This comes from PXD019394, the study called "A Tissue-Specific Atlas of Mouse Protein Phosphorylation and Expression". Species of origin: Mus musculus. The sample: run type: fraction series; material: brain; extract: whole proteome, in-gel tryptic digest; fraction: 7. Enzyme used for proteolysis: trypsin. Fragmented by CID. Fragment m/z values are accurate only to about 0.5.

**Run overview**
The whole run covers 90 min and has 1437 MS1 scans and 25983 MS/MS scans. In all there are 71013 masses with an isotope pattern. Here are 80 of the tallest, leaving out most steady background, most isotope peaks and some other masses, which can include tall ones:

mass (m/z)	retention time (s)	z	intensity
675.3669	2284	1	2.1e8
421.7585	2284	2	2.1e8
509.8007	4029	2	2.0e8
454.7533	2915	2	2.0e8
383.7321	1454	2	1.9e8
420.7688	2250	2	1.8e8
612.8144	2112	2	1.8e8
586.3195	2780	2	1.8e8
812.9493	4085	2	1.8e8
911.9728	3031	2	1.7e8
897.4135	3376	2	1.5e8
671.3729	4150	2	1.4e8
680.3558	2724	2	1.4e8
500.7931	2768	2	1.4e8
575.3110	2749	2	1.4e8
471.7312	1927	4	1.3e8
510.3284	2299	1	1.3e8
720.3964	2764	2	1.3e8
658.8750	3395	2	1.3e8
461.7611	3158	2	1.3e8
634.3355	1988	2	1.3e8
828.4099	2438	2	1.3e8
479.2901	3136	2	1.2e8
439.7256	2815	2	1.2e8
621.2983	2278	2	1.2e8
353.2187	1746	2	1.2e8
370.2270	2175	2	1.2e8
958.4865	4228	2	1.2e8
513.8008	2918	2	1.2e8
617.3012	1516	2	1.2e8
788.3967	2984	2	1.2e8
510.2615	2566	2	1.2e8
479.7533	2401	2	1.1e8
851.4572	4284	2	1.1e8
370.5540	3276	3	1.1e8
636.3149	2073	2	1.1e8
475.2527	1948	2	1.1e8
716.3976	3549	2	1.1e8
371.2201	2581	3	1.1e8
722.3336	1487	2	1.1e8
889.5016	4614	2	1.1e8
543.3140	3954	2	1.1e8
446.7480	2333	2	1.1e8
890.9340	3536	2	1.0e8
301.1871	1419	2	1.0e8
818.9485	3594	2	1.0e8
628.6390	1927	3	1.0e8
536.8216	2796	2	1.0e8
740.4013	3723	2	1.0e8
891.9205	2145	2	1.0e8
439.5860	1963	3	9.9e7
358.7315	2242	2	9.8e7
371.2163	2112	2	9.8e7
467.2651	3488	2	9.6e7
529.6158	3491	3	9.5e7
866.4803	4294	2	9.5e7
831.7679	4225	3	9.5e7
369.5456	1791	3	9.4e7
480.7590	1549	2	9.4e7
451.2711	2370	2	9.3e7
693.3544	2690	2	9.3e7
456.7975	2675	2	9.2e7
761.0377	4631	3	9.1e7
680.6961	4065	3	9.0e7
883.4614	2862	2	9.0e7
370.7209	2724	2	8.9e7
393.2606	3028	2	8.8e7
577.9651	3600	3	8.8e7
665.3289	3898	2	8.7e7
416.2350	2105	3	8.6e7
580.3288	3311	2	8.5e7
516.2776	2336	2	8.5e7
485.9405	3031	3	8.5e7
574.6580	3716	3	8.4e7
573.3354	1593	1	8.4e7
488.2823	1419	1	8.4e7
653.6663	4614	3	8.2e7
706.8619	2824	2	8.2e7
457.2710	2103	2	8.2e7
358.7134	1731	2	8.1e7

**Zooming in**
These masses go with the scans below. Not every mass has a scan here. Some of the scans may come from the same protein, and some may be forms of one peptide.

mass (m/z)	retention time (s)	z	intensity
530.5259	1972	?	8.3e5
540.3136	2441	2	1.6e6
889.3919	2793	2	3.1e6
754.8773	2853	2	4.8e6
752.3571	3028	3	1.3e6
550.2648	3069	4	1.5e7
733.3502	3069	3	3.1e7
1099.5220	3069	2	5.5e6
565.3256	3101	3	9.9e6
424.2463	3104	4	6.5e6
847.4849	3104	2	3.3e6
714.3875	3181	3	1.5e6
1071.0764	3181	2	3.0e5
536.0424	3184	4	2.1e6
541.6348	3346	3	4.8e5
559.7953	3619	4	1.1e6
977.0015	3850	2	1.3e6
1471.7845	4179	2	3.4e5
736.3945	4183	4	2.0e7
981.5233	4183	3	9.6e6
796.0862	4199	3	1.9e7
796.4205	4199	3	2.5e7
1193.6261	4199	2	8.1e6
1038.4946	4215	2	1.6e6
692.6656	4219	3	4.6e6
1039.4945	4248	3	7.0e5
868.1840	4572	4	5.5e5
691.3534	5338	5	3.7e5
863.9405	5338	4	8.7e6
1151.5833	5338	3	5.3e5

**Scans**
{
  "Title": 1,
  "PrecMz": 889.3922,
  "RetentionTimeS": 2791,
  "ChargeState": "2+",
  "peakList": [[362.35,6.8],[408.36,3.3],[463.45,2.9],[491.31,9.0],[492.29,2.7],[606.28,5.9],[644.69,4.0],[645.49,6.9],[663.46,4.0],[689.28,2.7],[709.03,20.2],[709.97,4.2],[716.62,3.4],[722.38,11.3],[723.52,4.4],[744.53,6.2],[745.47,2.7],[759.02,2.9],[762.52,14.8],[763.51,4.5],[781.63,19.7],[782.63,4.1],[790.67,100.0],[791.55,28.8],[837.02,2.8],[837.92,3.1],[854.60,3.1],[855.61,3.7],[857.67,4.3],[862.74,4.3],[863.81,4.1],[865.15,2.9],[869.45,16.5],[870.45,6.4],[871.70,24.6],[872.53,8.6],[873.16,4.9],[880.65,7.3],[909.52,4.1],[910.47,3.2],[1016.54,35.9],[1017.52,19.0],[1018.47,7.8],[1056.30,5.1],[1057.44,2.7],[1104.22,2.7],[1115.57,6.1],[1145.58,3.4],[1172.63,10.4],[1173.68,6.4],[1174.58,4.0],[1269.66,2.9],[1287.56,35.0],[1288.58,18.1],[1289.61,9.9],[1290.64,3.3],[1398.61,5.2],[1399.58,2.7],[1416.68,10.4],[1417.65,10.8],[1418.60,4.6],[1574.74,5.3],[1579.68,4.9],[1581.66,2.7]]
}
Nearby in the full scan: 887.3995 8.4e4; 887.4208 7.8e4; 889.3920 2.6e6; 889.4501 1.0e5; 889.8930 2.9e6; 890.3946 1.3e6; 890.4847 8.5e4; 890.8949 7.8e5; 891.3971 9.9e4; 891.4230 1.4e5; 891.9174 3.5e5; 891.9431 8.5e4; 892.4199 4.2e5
Assigned peaks:
463.45	a4
491.31	y5 or b4
606.28	b5
645.49	b6-H2O
663.46	b6
709.03	y13++
722.38	y7
723.52	y7 iso1
744.53	b7-H2O
762.52	b7
763.51	b7 iso1
781.63	y14-H2O++
790.67	y14++
869.45	y8
870.45	y8 iso1
880.65	precursor-H2O++
909.52	b8
1016.54	y9
1017.52	y9 iso1
1115.57	y10
1172.63	y11
1173.68	y11 iso1
1287.56	y12
1288.58	y12 iso1
1416.68	y13 or b12
1574.74	b14
1579.68	y14
Best match: VVYEN(+0.98)GVFM(+15.99)C(+57.02)AEGTGK (probable)

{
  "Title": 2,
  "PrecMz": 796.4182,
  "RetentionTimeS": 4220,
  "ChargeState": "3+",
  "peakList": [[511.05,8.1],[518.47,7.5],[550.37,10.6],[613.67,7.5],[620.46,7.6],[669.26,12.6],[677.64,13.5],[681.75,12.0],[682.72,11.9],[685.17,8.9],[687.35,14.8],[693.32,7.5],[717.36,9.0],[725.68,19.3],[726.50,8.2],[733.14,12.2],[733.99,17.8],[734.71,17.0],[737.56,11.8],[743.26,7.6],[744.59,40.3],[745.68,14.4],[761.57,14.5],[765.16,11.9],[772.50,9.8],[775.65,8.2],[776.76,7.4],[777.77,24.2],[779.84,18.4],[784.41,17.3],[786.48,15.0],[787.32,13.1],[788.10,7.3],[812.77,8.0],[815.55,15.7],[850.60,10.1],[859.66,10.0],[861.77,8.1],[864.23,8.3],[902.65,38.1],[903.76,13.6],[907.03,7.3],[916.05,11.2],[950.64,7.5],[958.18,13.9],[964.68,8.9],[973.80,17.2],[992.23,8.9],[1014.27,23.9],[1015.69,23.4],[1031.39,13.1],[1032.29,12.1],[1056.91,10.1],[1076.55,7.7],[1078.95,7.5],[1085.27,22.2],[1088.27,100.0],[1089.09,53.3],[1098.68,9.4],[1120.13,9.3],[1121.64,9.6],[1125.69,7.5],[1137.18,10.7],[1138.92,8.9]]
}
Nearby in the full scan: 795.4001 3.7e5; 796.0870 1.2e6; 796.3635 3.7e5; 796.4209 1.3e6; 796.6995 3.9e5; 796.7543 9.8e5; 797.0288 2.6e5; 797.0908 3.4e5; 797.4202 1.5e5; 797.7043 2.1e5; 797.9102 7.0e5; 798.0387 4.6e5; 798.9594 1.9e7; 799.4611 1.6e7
Assigned peaks:
687.35	y7
744.59	y8
745.68	y8 iso1
772.50	b6
786.48	b14++
815.55	y9
850.60	b16++
902.65	y10
903.76	y10 iso1
1014.27	b19++
1015.69	y11
1085.27	b21++
1098.68	b9
Best match: THC(+57.02)PIYLVNVSSISAGDVIAAAK via the M+1 peak (likely); alternatively THC(+57.02)PIYLVN(+0.98)VSSISAGDVIAAAK (unlikely)
A deamidated peptide is hard to tell from a heavier isotope of the unmodified one.

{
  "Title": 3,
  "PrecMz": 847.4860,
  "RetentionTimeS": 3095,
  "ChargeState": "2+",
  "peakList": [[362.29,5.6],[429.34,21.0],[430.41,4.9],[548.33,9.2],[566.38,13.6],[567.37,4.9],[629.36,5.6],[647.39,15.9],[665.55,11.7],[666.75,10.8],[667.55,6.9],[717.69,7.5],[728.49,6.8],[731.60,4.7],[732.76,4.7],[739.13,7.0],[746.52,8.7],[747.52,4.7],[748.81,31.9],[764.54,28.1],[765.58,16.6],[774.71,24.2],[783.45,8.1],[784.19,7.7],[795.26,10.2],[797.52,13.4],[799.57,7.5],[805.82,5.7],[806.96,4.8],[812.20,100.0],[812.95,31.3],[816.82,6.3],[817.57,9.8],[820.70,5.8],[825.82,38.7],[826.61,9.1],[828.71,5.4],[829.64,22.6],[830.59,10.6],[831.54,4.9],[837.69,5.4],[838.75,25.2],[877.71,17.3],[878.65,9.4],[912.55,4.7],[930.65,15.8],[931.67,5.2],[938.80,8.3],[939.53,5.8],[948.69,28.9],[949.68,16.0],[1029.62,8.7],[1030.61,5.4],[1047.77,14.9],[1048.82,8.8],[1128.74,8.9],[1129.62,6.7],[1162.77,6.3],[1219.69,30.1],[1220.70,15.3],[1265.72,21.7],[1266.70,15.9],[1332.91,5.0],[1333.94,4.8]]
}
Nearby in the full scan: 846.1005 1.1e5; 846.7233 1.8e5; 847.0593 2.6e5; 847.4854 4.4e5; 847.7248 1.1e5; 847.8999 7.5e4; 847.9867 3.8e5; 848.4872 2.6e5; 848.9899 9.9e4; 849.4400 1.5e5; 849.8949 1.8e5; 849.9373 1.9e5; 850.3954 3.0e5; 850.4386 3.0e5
Assigned peaks:
362.29	b3
429.34	y4
430.41	y4 iso1
548.33	y5-H2O
566.38	y5
567.37	y5 iso1
629.36	b6-H2O
647.39	b6
665.55	y6
728.49	b7-H2O
746.52	b7 or y7-H2O
748.81	y14++
764.54	y7
765.58	y7 iso1
774.71	b15++
799.57	b8-H2O
817.57	b8
838.75	precursor-H2O++
877.71	y8
878.65	y8 iso1
912.55	b9-H2O
930.65	b9
948.69	y9
949.68	y9 iso1
1029.62	b10
1030.61	b10 iso1
1047.77	y10
1048.82	y10 iso1
1128.74	b11
1129.62	b11 iso1
1162.77	y11
1219.69	y12
1220.70	y12 iso1
1265.72	b12
1266.70	b12 iso1
1332.91	y13
1333.94	y13 iso1
Best match: TPYLGDVAIVVHPGKK (confident)

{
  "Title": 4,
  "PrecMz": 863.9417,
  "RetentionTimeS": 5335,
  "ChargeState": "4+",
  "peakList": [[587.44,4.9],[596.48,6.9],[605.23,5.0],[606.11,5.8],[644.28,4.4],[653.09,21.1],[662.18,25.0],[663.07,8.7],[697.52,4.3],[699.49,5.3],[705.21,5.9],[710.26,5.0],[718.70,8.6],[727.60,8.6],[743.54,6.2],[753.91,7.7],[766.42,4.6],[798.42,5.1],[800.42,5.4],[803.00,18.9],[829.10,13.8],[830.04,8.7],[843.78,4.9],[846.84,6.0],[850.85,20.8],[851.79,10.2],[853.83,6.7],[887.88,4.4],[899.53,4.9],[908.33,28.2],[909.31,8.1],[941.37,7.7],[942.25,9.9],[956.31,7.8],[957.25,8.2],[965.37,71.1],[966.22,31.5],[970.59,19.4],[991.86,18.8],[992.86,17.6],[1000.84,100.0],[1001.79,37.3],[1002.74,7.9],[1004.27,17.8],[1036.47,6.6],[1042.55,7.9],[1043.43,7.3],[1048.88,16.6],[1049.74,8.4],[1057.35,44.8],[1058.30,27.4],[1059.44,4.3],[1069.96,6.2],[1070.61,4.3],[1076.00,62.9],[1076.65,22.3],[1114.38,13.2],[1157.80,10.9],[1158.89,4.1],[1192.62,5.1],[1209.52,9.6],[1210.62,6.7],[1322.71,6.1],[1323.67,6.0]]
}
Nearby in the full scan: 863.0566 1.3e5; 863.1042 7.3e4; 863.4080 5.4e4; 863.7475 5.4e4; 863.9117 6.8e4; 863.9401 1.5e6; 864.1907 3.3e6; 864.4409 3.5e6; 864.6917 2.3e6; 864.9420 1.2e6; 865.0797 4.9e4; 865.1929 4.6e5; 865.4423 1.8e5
Assigned peaks:
727.60	b13++
850.85	y15++
908.33	y16++
965.37	y17++
1000.84	y18++
1057.35	y19++
1070.61	y9-H2O
1076.00	y29+++
1209.52	b11-H2O
1322.71	b12-H2O
Best match: LDTNTSTYLMSLLANDTLNIVASDHRPFTTK (probable)

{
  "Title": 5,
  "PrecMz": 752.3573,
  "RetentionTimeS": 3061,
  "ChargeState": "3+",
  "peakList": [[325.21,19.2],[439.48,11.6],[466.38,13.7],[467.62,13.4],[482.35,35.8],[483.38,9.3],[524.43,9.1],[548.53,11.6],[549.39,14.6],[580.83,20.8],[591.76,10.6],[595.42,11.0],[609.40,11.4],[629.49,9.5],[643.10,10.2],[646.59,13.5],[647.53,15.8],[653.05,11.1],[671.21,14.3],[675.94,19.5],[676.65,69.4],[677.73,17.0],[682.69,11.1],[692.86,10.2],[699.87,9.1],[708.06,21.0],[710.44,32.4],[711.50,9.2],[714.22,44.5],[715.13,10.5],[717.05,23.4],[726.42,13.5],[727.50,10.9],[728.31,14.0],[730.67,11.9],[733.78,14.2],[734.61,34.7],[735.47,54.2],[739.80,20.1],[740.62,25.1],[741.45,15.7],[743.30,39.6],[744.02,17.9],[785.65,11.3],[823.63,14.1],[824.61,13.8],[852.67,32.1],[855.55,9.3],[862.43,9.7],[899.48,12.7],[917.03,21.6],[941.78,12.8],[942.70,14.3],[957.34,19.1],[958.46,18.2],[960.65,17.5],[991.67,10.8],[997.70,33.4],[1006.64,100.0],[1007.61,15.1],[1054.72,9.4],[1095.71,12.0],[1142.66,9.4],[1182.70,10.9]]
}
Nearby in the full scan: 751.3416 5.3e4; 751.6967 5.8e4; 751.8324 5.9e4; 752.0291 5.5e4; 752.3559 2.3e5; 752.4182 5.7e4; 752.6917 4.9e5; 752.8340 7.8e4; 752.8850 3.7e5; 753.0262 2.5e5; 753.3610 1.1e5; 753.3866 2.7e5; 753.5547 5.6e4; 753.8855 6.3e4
Assigned peaks:
325.21	y3-H2O
548.53	y10++
580.83	b10++
591.76	y11++
595.42	y5
609.40	b11++
653.05	b12++
676.65	y18+++
710.44	y6
711.50	y6 iso1
714.22	y19+++
717.05	b13++
726.42	b6
823.63	y7
852.67	y16++
917.03	y17++
997.70	b18-H2O++
1006.64	b18++
1095.71	y10
1182.70	y11
Best match: DLH(+57.02)ESSFSLSGSQIDDHVPK (possible); alternatively D(+57.02)LHESSFSLSGSQIDDHVPK (unlikely)
The doubt is over which residue is modified.

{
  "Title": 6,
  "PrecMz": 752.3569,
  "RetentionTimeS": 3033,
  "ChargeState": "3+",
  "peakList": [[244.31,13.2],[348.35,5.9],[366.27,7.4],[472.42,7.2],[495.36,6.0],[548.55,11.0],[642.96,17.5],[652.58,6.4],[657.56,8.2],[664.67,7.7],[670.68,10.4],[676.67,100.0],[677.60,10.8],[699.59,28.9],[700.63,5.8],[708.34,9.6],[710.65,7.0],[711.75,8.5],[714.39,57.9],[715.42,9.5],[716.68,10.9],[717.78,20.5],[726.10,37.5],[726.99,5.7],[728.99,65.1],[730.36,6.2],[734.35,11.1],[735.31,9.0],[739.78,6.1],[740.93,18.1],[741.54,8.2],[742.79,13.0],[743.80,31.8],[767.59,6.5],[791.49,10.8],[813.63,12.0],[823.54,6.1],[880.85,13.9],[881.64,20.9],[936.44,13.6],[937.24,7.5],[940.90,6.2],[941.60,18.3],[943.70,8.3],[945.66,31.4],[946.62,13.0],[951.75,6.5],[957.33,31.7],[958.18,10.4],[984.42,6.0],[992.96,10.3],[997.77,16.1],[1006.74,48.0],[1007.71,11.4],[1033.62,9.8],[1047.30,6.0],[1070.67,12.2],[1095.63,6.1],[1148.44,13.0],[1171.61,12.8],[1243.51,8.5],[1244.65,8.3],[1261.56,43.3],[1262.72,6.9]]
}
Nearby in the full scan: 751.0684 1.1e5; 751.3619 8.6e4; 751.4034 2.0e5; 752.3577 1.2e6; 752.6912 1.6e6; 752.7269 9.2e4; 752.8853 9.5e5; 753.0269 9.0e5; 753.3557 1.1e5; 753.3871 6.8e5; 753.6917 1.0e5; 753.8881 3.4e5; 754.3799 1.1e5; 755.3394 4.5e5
Assigned peaks: nothing assigned
Best match: not identified

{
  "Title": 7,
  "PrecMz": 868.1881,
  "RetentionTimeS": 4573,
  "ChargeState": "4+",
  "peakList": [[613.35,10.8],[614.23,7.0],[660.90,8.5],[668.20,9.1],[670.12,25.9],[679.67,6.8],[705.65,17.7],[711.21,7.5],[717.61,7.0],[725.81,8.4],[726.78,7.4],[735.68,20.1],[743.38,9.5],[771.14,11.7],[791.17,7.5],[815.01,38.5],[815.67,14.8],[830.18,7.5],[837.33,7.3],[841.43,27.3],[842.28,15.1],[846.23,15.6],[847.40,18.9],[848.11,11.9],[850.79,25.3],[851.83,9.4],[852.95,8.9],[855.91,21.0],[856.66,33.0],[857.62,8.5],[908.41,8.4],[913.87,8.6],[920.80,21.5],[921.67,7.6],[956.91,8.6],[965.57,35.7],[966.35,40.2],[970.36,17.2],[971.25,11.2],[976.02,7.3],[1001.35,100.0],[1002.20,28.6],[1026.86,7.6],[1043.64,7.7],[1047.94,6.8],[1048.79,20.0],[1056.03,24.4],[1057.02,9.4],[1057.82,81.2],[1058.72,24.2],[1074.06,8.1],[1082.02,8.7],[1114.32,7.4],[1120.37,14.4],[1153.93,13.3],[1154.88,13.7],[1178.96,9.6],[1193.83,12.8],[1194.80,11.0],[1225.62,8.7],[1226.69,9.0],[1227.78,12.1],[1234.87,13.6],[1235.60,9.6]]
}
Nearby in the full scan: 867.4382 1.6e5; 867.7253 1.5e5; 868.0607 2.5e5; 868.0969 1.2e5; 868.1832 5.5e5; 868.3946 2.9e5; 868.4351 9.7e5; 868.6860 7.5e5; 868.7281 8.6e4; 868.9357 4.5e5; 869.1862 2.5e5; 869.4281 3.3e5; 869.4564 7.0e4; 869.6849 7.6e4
Assigned peaks: nothing assigned
Best match: unassigned

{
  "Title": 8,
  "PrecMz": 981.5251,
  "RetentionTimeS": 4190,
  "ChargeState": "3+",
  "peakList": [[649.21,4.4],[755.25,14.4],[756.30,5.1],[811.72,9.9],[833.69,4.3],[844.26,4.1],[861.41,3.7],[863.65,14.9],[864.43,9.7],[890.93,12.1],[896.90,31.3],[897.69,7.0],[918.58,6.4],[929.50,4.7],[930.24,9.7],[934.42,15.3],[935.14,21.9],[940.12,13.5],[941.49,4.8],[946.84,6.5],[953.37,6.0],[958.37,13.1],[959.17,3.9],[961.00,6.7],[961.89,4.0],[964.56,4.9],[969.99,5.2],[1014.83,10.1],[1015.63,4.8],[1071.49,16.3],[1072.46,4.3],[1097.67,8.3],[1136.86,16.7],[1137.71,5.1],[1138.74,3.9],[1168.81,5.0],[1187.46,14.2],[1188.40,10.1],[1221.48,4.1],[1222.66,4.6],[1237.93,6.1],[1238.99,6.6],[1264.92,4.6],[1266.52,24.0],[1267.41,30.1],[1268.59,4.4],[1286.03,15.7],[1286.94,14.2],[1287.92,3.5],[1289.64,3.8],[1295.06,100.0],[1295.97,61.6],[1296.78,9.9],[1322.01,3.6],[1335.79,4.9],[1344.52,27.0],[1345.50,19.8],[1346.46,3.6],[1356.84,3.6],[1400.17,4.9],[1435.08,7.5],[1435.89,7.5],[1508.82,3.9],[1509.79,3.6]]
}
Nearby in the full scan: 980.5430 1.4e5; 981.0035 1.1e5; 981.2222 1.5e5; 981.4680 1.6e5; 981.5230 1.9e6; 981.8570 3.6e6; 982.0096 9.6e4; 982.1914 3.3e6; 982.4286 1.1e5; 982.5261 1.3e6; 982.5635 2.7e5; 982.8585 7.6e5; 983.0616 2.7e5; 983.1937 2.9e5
Assigned peaks:
755.25	y13++
811.72	y14++
863.65	y24+++
896.90	y25+++
929.50	y16++
934.42	y26+++
958.37	y17++
1014.83	y18++
1071.49	y19++
1136.86	y20++
1187.46	y21++
1222.66	b13
1237.93	y22++
1266.52	y23++
1295.06	y24++
1344.52	y25++
1508.82	y13
1509.79	y13 iso1
Best match: AALVGGTTMIIGHVLPDKETSLVEAYEK (confident)

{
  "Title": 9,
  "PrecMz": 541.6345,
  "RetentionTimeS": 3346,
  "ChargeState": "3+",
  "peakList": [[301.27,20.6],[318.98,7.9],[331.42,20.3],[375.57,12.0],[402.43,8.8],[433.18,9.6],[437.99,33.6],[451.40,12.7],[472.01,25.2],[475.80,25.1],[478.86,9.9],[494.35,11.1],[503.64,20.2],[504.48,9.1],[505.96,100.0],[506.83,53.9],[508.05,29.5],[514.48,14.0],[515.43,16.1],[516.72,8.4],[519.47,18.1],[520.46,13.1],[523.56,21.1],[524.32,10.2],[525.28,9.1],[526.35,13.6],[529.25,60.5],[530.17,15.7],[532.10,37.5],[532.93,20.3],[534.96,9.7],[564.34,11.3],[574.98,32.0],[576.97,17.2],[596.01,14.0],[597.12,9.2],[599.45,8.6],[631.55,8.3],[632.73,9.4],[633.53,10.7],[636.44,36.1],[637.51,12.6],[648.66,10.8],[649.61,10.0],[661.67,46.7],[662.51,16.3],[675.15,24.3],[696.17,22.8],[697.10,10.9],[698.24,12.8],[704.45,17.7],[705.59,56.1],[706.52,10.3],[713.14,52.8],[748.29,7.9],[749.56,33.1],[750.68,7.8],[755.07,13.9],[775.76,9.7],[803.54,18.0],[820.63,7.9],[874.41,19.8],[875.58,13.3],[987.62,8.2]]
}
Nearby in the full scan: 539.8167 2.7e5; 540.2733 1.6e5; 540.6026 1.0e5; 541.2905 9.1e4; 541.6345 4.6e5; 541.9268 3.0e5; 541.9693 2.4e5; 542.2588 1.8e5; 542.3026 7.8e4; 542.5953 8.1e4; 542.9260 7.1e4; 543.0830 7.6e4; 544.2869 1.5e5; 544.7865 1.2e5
Assigned peaks:
301.27	y3
318.98	y6++
375.57	y7++
437.99	b8++
494.35	b9++
532.10	b5
574.98	y11++
631.55	y12++
636.44	y6
637.51	y6 iso1
661.67	b12++
704.45	b6
713.14	y13++
749.56	y7
750.68	y7 iso1
803.54	b7
820.63	y8
874.41	b8
875.58	b8 iso1
987.62	b9
Best match: TPYLGD(+57.02)VAIVVHPGK (likely)

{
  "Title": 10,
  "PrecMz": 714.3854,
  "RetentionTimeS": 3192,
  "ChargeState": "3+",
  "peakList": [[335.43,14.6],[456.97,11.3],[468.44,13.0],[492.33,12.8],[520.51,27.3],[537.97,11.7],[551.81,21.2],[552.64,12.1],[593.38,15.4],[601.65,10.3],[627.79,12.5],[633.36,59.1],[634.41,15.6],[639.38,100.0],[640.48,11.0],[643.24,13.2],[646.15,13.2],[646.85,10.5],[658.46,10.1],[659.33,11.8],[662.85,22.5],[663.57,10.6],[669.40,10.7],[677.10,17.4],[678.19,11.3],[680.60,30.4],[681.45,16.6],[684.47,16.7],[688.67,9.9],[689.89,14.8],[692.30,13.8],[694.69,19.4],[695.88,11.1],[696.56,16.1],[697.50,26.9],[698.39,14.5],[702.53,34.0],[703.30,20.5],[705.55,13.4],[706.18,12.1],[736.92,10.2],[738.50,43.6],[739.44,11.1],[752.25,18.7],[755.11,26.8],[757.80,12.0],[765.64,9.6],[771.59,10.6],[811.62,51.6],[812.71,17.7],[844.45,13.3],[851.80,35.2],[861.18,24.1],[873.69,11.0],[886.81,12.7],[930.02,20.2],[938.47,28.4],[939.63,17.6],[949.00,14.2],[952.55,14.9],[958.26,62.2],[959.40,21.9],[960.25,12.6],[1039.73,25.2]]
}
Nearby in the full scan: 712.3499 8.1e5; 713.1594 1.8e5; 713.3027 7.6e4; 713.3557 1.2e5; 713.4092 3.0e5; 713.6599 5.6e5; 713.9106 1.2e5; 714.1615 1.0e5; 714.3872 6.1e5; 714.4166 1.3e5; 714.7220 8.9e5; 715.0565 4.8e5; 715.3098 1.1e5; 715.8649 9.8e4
Compared with scan 8, this peptide measures about 801.42 Da lighter. The peaks in common include that scan's y13++, y14++ and y17++.
Assigned peaks:
520.51	b5 or y9++
633.36	b6
634.41	b6 iso1
639.38	y5
640.48	y5 iso1
646.15	b12++
702.53	b13++
738.50	y6
739.44	y6 iso1
752.25	b14++
755.11	y13++
811.62	y14++
851.80	y7 or b16++
861.18	y15++
938.47	y8
939.63	y8 iso1
958.26	y17++
1039.73	y9
Best match: IIGHVLPDKETSLVEAYEK (confident)

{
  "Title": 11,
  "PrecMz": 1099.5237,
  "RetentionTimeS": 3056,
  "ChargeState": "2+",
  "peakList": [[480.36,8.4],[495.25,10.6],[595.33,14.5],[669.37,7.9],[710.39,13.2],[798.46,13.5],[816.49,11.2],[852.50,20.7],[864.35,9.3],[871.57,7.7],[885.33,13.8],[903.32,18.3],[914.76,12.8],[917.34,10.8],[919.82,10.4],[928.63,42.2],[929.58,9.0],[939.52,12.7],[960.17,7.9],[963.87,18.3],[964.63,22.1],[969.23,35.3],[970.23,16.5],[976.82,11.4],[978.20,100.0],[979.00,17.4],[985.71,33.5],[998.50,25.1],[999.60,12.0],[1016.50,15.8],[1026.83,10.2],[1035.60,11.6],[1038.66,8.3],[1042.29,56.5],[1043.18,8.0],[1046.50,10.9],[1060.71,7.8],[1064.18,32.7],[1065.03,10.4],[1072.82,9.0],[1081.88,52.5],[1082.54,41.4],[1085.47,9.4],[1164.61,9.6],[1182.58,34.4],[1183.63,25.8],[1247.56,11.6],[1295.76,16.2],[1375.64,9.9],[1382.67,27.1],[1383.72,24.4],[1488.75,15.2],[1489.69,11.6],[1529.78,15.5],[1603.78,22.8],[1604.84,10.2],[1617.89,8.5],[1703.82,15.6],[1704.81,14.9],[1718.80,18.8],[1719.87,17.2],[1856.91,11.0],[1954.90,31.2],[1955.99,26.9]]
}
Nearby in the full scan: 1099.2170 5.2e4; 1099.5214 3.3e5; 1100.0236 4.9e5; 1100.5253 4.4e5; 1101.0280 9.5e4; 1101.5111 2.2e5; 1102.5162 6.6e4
Assigned peaks:
480.36	y4
495.25	b4
595.33	y5
669.37	b6
710.39	y6
798.46	b7-H2O
816.49	b7
852.50	y16++
885.33	b8-H2O
903.32	b8
928.63	b17++
978.20	b18++
985.71	y18++
998.50	b9-H2O
999.60	b9-H2O iso1
1016.50	b9
1038.66	y9
1042.29	y19++
1085.47	b10-H2O
1164.61	y11-H2O
1182.58	y11
1183.63	y11 iso1
1247.56	b12
1295.76	y12
1375.64	b13
1382.67	y13
1383.72	y13 iso1
1488.75	b14
1489.69	b14 iso1
1529.78	y14
1603.78	b15
1604.84	b15 iso1
1703.82	y16
1704.81	y16 iso1
1718.80	b16
1719.87	b16 iso1
1954.90	b18
1955.99	b18 iso1
Best match: DLHESSFSLSGSQIDDHVPK (confident)

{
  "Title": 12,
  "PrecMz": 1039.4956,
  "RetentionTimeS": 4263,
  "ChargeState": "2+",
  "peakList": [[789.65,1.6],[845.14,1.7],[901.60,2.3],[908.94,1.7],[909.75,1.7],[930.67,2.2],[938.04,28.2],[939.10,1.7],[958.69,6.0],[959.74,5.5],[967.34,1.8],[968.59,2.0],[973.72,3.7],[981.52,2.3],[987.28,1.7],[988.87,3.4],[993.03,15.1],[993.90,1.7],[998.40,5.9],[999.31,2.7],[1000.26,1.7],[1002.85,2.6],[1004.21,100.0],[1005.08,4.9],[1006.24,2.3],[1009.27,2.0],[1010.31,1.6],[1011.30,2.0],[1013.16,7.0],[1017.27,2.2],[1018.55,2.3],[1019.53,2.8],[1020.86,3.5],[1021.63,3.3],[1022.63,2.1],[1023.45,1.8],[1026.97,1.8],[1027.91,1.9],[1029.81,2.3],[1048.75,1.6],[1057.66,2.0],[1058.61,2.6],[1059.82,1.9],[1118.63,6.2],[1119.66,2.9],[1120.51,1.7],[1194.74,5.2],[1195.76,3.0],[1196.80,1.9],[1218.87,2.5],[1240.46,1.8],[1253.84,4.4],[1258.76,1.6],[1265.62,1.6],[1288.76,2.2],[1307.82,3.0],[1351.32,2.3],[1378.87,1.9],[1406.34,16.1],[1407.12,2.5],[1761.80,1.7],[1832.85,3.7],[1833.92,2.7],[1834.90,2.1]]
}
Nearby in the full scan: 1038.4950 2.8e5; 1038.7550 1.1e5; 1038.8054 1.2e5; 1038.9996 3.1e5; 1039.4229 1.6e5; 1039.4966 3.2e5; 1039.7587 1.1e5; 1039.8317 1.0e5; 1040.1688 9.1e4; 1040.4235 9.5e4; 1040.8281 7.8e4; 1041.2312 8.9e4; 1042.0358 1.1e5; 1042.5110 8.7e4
Assigned peaks:
901.60	y7
958.69	y8
1019.53	b8
1057.66	y9
1118.63	b9
1119.66	b9 iso1
1194.74	y10
1195.76	y10 iso1
1288.76	b11
1307.82	y11
1832.85	b15
1833.92	b15 iso1
Best match: VC(+57.02)C(+57.02)DYALHVGITWWAPK via the M+2 peak (probable)

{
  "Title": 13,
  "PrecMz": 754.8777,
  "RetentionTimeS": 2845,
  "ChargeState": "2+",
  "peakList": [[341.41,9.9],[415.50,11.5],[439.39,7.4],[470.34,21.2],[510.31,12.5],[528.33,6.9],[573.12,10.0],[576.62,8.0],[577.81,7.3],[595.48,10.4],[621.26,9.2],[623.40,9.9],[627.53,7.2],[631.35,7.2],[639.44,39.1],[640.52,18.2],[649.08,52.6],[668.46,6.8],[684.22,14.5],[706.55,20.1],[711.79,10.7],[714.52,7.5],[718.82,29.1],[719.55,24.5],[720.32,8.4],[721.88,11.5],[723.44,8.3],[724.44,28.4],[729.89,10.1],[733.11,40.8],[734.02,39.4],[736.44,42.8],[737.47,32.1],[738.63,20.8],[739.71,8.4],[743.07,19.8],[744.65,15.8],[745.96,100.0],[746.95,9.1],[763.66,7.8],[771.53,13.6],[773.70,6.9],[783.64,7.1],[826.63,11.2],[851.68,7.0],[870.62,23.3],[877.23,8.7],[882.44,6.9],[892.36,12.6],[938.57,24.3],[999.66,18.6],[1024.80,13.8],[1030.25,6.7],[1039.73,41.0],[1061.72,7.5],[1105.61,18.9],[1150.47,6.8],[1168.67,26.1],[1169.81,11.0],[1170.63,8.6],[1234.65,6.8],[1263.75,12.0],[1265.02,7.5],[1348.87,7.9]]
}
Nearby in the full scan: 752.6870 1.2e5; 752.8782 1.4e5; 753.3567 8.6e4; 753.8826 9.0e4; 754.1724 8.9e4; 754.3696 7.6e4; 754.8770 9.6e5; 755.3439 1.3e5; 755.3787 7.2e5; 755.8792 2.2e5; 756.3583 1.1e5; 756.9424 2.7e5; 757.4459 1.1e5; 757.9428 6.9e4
Relative to scan 10, this peptide measures about 632.39 Da lighter. Shared peaks include scan 10's y5, y8 and y9.
Assigned peaks:
341.41	b3
439.39	y3
470.34	b4
510.31	y4
639.44	y5
640.52	y5 iso1
649.08	y11++
706.55	y12++
745.96	precursor-H2O++
771.53	b7
851.68	y7
870.62	b8
938.57	y8
999.66	b9
1039.73	y9
1168.67	y10
1169.81	y10 iso1
Best match: PDKETSLVEAYEK (confident)

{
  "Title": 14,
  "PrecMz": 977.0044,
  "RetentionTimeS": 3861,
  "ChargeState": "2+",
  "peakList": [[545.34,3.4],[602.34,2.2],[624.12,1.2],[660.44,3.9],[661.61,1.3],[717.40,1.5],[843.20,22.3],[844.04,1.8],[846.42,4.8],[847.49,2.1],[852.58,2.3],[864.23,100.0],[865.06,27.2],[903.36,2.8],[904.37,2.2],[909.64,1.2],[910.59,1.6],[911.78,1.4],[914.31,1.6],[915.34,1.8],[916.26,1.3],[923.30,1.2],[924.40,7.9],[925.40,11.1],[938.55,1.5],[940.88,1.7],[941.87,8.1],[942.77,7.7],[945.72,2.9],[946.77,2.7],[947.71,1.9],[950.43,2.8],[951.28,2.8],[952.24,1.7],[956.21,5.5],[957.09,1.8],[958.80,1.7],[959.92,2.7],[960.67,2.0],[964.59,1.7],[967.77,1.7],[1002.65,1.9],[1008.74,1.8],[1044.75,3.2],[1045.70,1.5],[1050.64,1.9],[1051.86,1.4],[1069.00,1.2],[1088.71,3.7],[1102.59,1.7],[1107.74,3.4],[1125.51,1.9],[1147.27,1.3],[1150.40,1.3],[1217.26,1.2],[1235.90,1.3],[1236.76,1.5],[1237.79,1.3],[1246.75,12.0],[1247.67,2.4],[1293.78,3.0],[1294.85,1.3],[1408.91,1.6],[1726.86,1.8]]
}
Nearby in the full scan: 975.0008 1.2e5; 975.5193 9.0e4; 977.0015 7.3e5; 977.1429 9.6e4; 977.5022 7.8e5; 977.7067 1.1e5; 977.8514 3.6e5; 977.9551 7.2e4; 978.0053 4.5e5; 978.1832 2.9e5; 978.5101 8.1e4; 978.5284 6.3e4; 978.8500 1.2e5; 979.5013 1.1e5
Assigned peaks: nothing assigned
Best match: not identified

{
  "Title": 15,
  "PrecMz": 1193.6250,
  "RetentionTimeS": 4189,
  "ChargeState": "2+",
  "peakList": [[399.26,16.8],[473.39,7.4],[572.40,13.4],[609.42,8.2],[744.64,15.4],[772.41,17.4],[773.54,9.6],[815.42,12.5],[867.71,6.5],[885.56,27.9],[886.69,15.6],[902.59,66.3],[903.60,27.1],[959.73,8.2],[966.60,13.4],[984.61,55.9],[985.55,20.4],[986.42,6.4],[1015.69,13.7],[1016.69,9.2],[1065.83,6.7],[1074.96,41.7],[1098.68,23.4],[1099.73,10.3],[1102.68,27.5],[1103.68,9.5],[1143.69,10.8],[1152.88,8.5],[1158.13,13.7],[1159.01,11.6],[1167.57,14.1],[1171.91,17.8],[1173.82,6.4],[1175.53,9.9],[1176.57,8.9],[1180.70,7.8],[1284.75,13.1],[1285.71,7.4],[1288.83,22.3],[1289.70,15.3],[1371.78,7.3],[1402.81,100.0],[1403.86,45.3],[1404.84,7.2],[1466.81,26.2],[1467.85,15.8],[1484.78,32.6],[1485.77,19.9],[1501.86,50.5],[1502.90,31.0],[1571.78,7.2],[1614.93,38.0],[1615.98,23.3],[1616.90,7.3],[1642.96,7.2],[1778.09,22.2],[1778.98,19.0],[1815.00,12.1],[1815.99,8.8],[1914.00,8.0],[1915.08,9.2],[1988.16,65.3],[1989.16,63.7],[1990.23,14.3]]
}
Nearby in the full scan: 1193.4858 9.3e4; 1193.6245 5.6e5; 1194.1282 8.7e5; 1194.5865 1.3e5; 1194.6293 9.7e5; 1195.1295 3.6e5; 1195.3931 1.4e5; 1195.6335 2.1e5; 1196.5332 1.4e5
Assigned peaks:
399.26	b3
473.39	y5
572.40	y6
609.42	b5
744.64	y8
772.41	b6
773.54	b6 iso1
815.42	y9
885.56	b7 or y10-NH3
902.59	y10
903.60	y10 iso1
966.60	b8-H2O
984.61	b8
985.55	b8 iso1
1015.69	y11
1016.69	y11 iso1
1065.83	y21-H2O++
1074.96	y21++
1098.68	b9
1099.73	b9 iso1
1102.68	y12
1103.68	y12 iso1
1180.70	b10-NH3
1284.75	b11
1285.71	b11 iso1
1288.83	y14
1289.70	y14 iso1
1371.78	b12
1402.81	y15
1403.86	y15 iso1
1466.81	b13-H2O
1484.78	b13
1485.77	b13 iso1
1501.86	y16
1502.90	y16 iso1
1571.78	b14
1614.93	y17
1615.98	y17 iso1
1642.96	b15
1778.09	y18
1778.98	y18 iso1
1815.00	b17
1815.99	b17 iso1
1914.00	b18
1915.08	b18 iso1
1988.16	y20
1989.16	y20 iso1
Best match: THC(+57.02)PIYLVNVSSISAGDVIAAAK (confident)

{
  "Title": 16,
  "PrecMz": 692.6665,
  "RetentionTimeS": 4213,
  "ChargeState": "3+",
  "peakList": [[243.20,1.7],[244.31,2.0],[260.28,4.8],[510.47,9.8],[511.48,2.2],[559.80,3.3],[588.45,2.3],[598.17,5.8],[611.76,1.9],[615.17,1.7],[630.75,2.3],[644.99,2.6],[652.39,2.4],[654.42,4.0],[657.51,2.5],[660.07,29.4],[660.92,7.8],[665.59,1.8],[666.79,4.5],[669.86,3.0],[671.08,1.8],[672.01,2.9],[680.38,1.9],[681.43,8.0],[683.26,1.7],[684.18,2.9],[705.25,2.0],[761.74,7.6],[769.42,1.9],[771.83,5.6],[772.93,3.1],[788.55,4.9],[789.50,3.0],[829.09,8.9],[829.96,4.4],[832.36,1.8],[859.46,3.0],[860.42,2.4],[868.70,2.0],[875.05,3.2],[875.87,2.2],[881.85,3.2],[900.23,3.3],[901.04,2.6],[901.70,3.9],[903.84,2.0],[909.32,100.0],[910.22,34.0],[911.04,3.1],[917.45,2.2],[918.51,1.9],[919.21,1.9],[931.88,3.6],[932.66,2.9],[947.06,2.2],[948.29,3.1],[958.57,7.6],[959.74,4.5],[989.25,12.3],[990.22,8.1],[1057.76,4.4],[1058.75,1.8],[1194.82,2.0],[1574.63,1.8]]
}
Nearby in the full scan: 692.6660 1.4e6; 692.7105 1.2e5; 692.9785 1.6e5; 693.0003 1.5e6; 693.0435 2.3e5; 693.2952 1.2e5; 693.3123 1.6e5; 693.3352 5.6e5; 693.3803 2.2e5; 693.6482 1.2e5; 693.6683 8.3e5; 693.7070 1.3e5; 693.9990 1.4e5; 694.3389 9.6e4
Assigned peaks:
244.31	y2
260.28	b2
510.47	b8++
559.80	b9++
588.45	b10++
598.17	y10++
644.99	b11++
660.07	y16+++
769.42	b6
771.83	y13++
829.09	y14++
881.85	b14++
900.23	y15-H2O++
901.70	y7
909.32	y15++
958.57	y8
959.74	y8 iso1
989.25	y16++
1057.76	y9
1058.75	y9 iso1
1194.82	y10
Best match: VC(+57.02)C(+57.02)DYALHVGITWWAPK (confident)

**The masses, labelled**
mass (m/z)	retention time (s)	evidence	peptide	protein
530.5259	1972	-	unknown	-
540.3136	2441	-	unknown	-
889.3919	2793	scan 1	VVYEN(+0.98)GVFM(+15.99)C(+57.02)AEGTGK	Dpysl5
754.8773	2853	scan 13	PDKETSLVEAYEK	Dpysl5
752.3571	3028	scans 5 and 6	DLH(+57.02)ESSFSLSGSQIDDHVPK (only a guess)	Dpysl5, if the peptide is right
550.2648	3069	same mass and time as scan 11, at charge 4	DLHESSFSLSGSQIDDHVPK	Dpysl5
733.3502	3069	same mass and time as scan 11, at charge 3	DLHESSFSLSGSQIDDHVPK	Dpysl5
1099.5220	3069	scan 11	DLHESSFSLSGSQIDDHVPK	Dpysl5
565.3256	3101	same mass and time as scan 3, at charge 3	TPYLGDVAIVVHPGKK	Dpysl5
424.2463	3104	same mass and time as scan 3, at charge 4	TPYLGDVAIVVHPGKK	Dpysl5
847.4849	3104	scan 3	TPYLGDVAIVVHPGKK	Dpysl5
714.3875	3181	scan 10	IIGHVLPDKETSLVEAYEK	Dpysl5
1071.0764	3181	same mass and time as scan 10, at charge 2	IIGHVLPDKETSLVEAYEK	Dpysl5
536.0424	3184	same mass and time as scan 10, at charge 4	IIGHVLPDKETSLVEAYEK	Dpysl5
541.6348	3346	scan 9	TPYLGD(+57.02)VAIVVHPGK (uncertain)	Dpysl5, if the peptide is right
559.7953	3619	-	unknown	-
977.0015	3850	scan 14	unknown	-
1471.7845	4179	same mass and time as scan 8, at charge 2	AALVGGTTMIIGHVLPDKETSLVEAYEK	Dpysl5
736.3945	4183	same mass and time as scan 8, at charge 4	AALVGGTTMIIGHVLPDKETSLVEAYEK	Dpysl5
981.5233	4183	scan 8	AALVGGTTMIIGHVLPDKETSLVEAYEK	Dpysl5
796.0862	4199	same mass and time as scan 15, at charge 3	THC(+57.02)PIYLVNVSSISAGDVIAAAK	Dpysl5
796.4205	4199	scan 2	THC(+57.02)PIYLVNVSSISAGDVIAAAK via the M+1 peak (uncertain)	Dpysl5
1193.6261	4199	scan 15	THC(+57.02)PIYLVNVSSISAGDVIAAAK	Dpysl5
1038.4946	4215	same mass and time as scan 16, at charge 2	VC(+57.02)C(+57.02)DYALHVGITWWAPK	Dpysl5
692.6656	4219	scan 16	VC(+57.02)C(+57.02)DYALHVGITWWAPK	Dpysl5
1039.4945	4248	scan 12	VC(+57.02)C(+57.02)DYALHVGITWWAPK via the M+2 peak	Dpysl5
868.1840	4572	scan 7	unknown	-
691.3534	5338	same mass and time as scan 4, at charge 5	LDTNTSTYLMSLLANDTLNIVASDHRPFTTK	Dpysl5
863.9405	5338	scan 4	LDTNTSTYLMSLLANDTLNIVASDHRPFTTK	Dpysl5
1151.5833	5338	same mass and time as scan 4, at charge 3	LDTNTSTYLMSLLANDTLNIVASDHRPFTTK	Dpysl5

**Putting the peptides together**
- Scans 1, 2, 3, 4, 8, 10, 11, 12, 13, 15 and 16: 9 peptides of Dihydropyrimidinase-related protein 5 (Dpysl5, Q9EQF6). These scans cover residues 88-115, 124-140, 239-261, 302-332, 445-460, 490-505 and 527-546 of its 564 residues. Scans 5 and 9 may belong here too.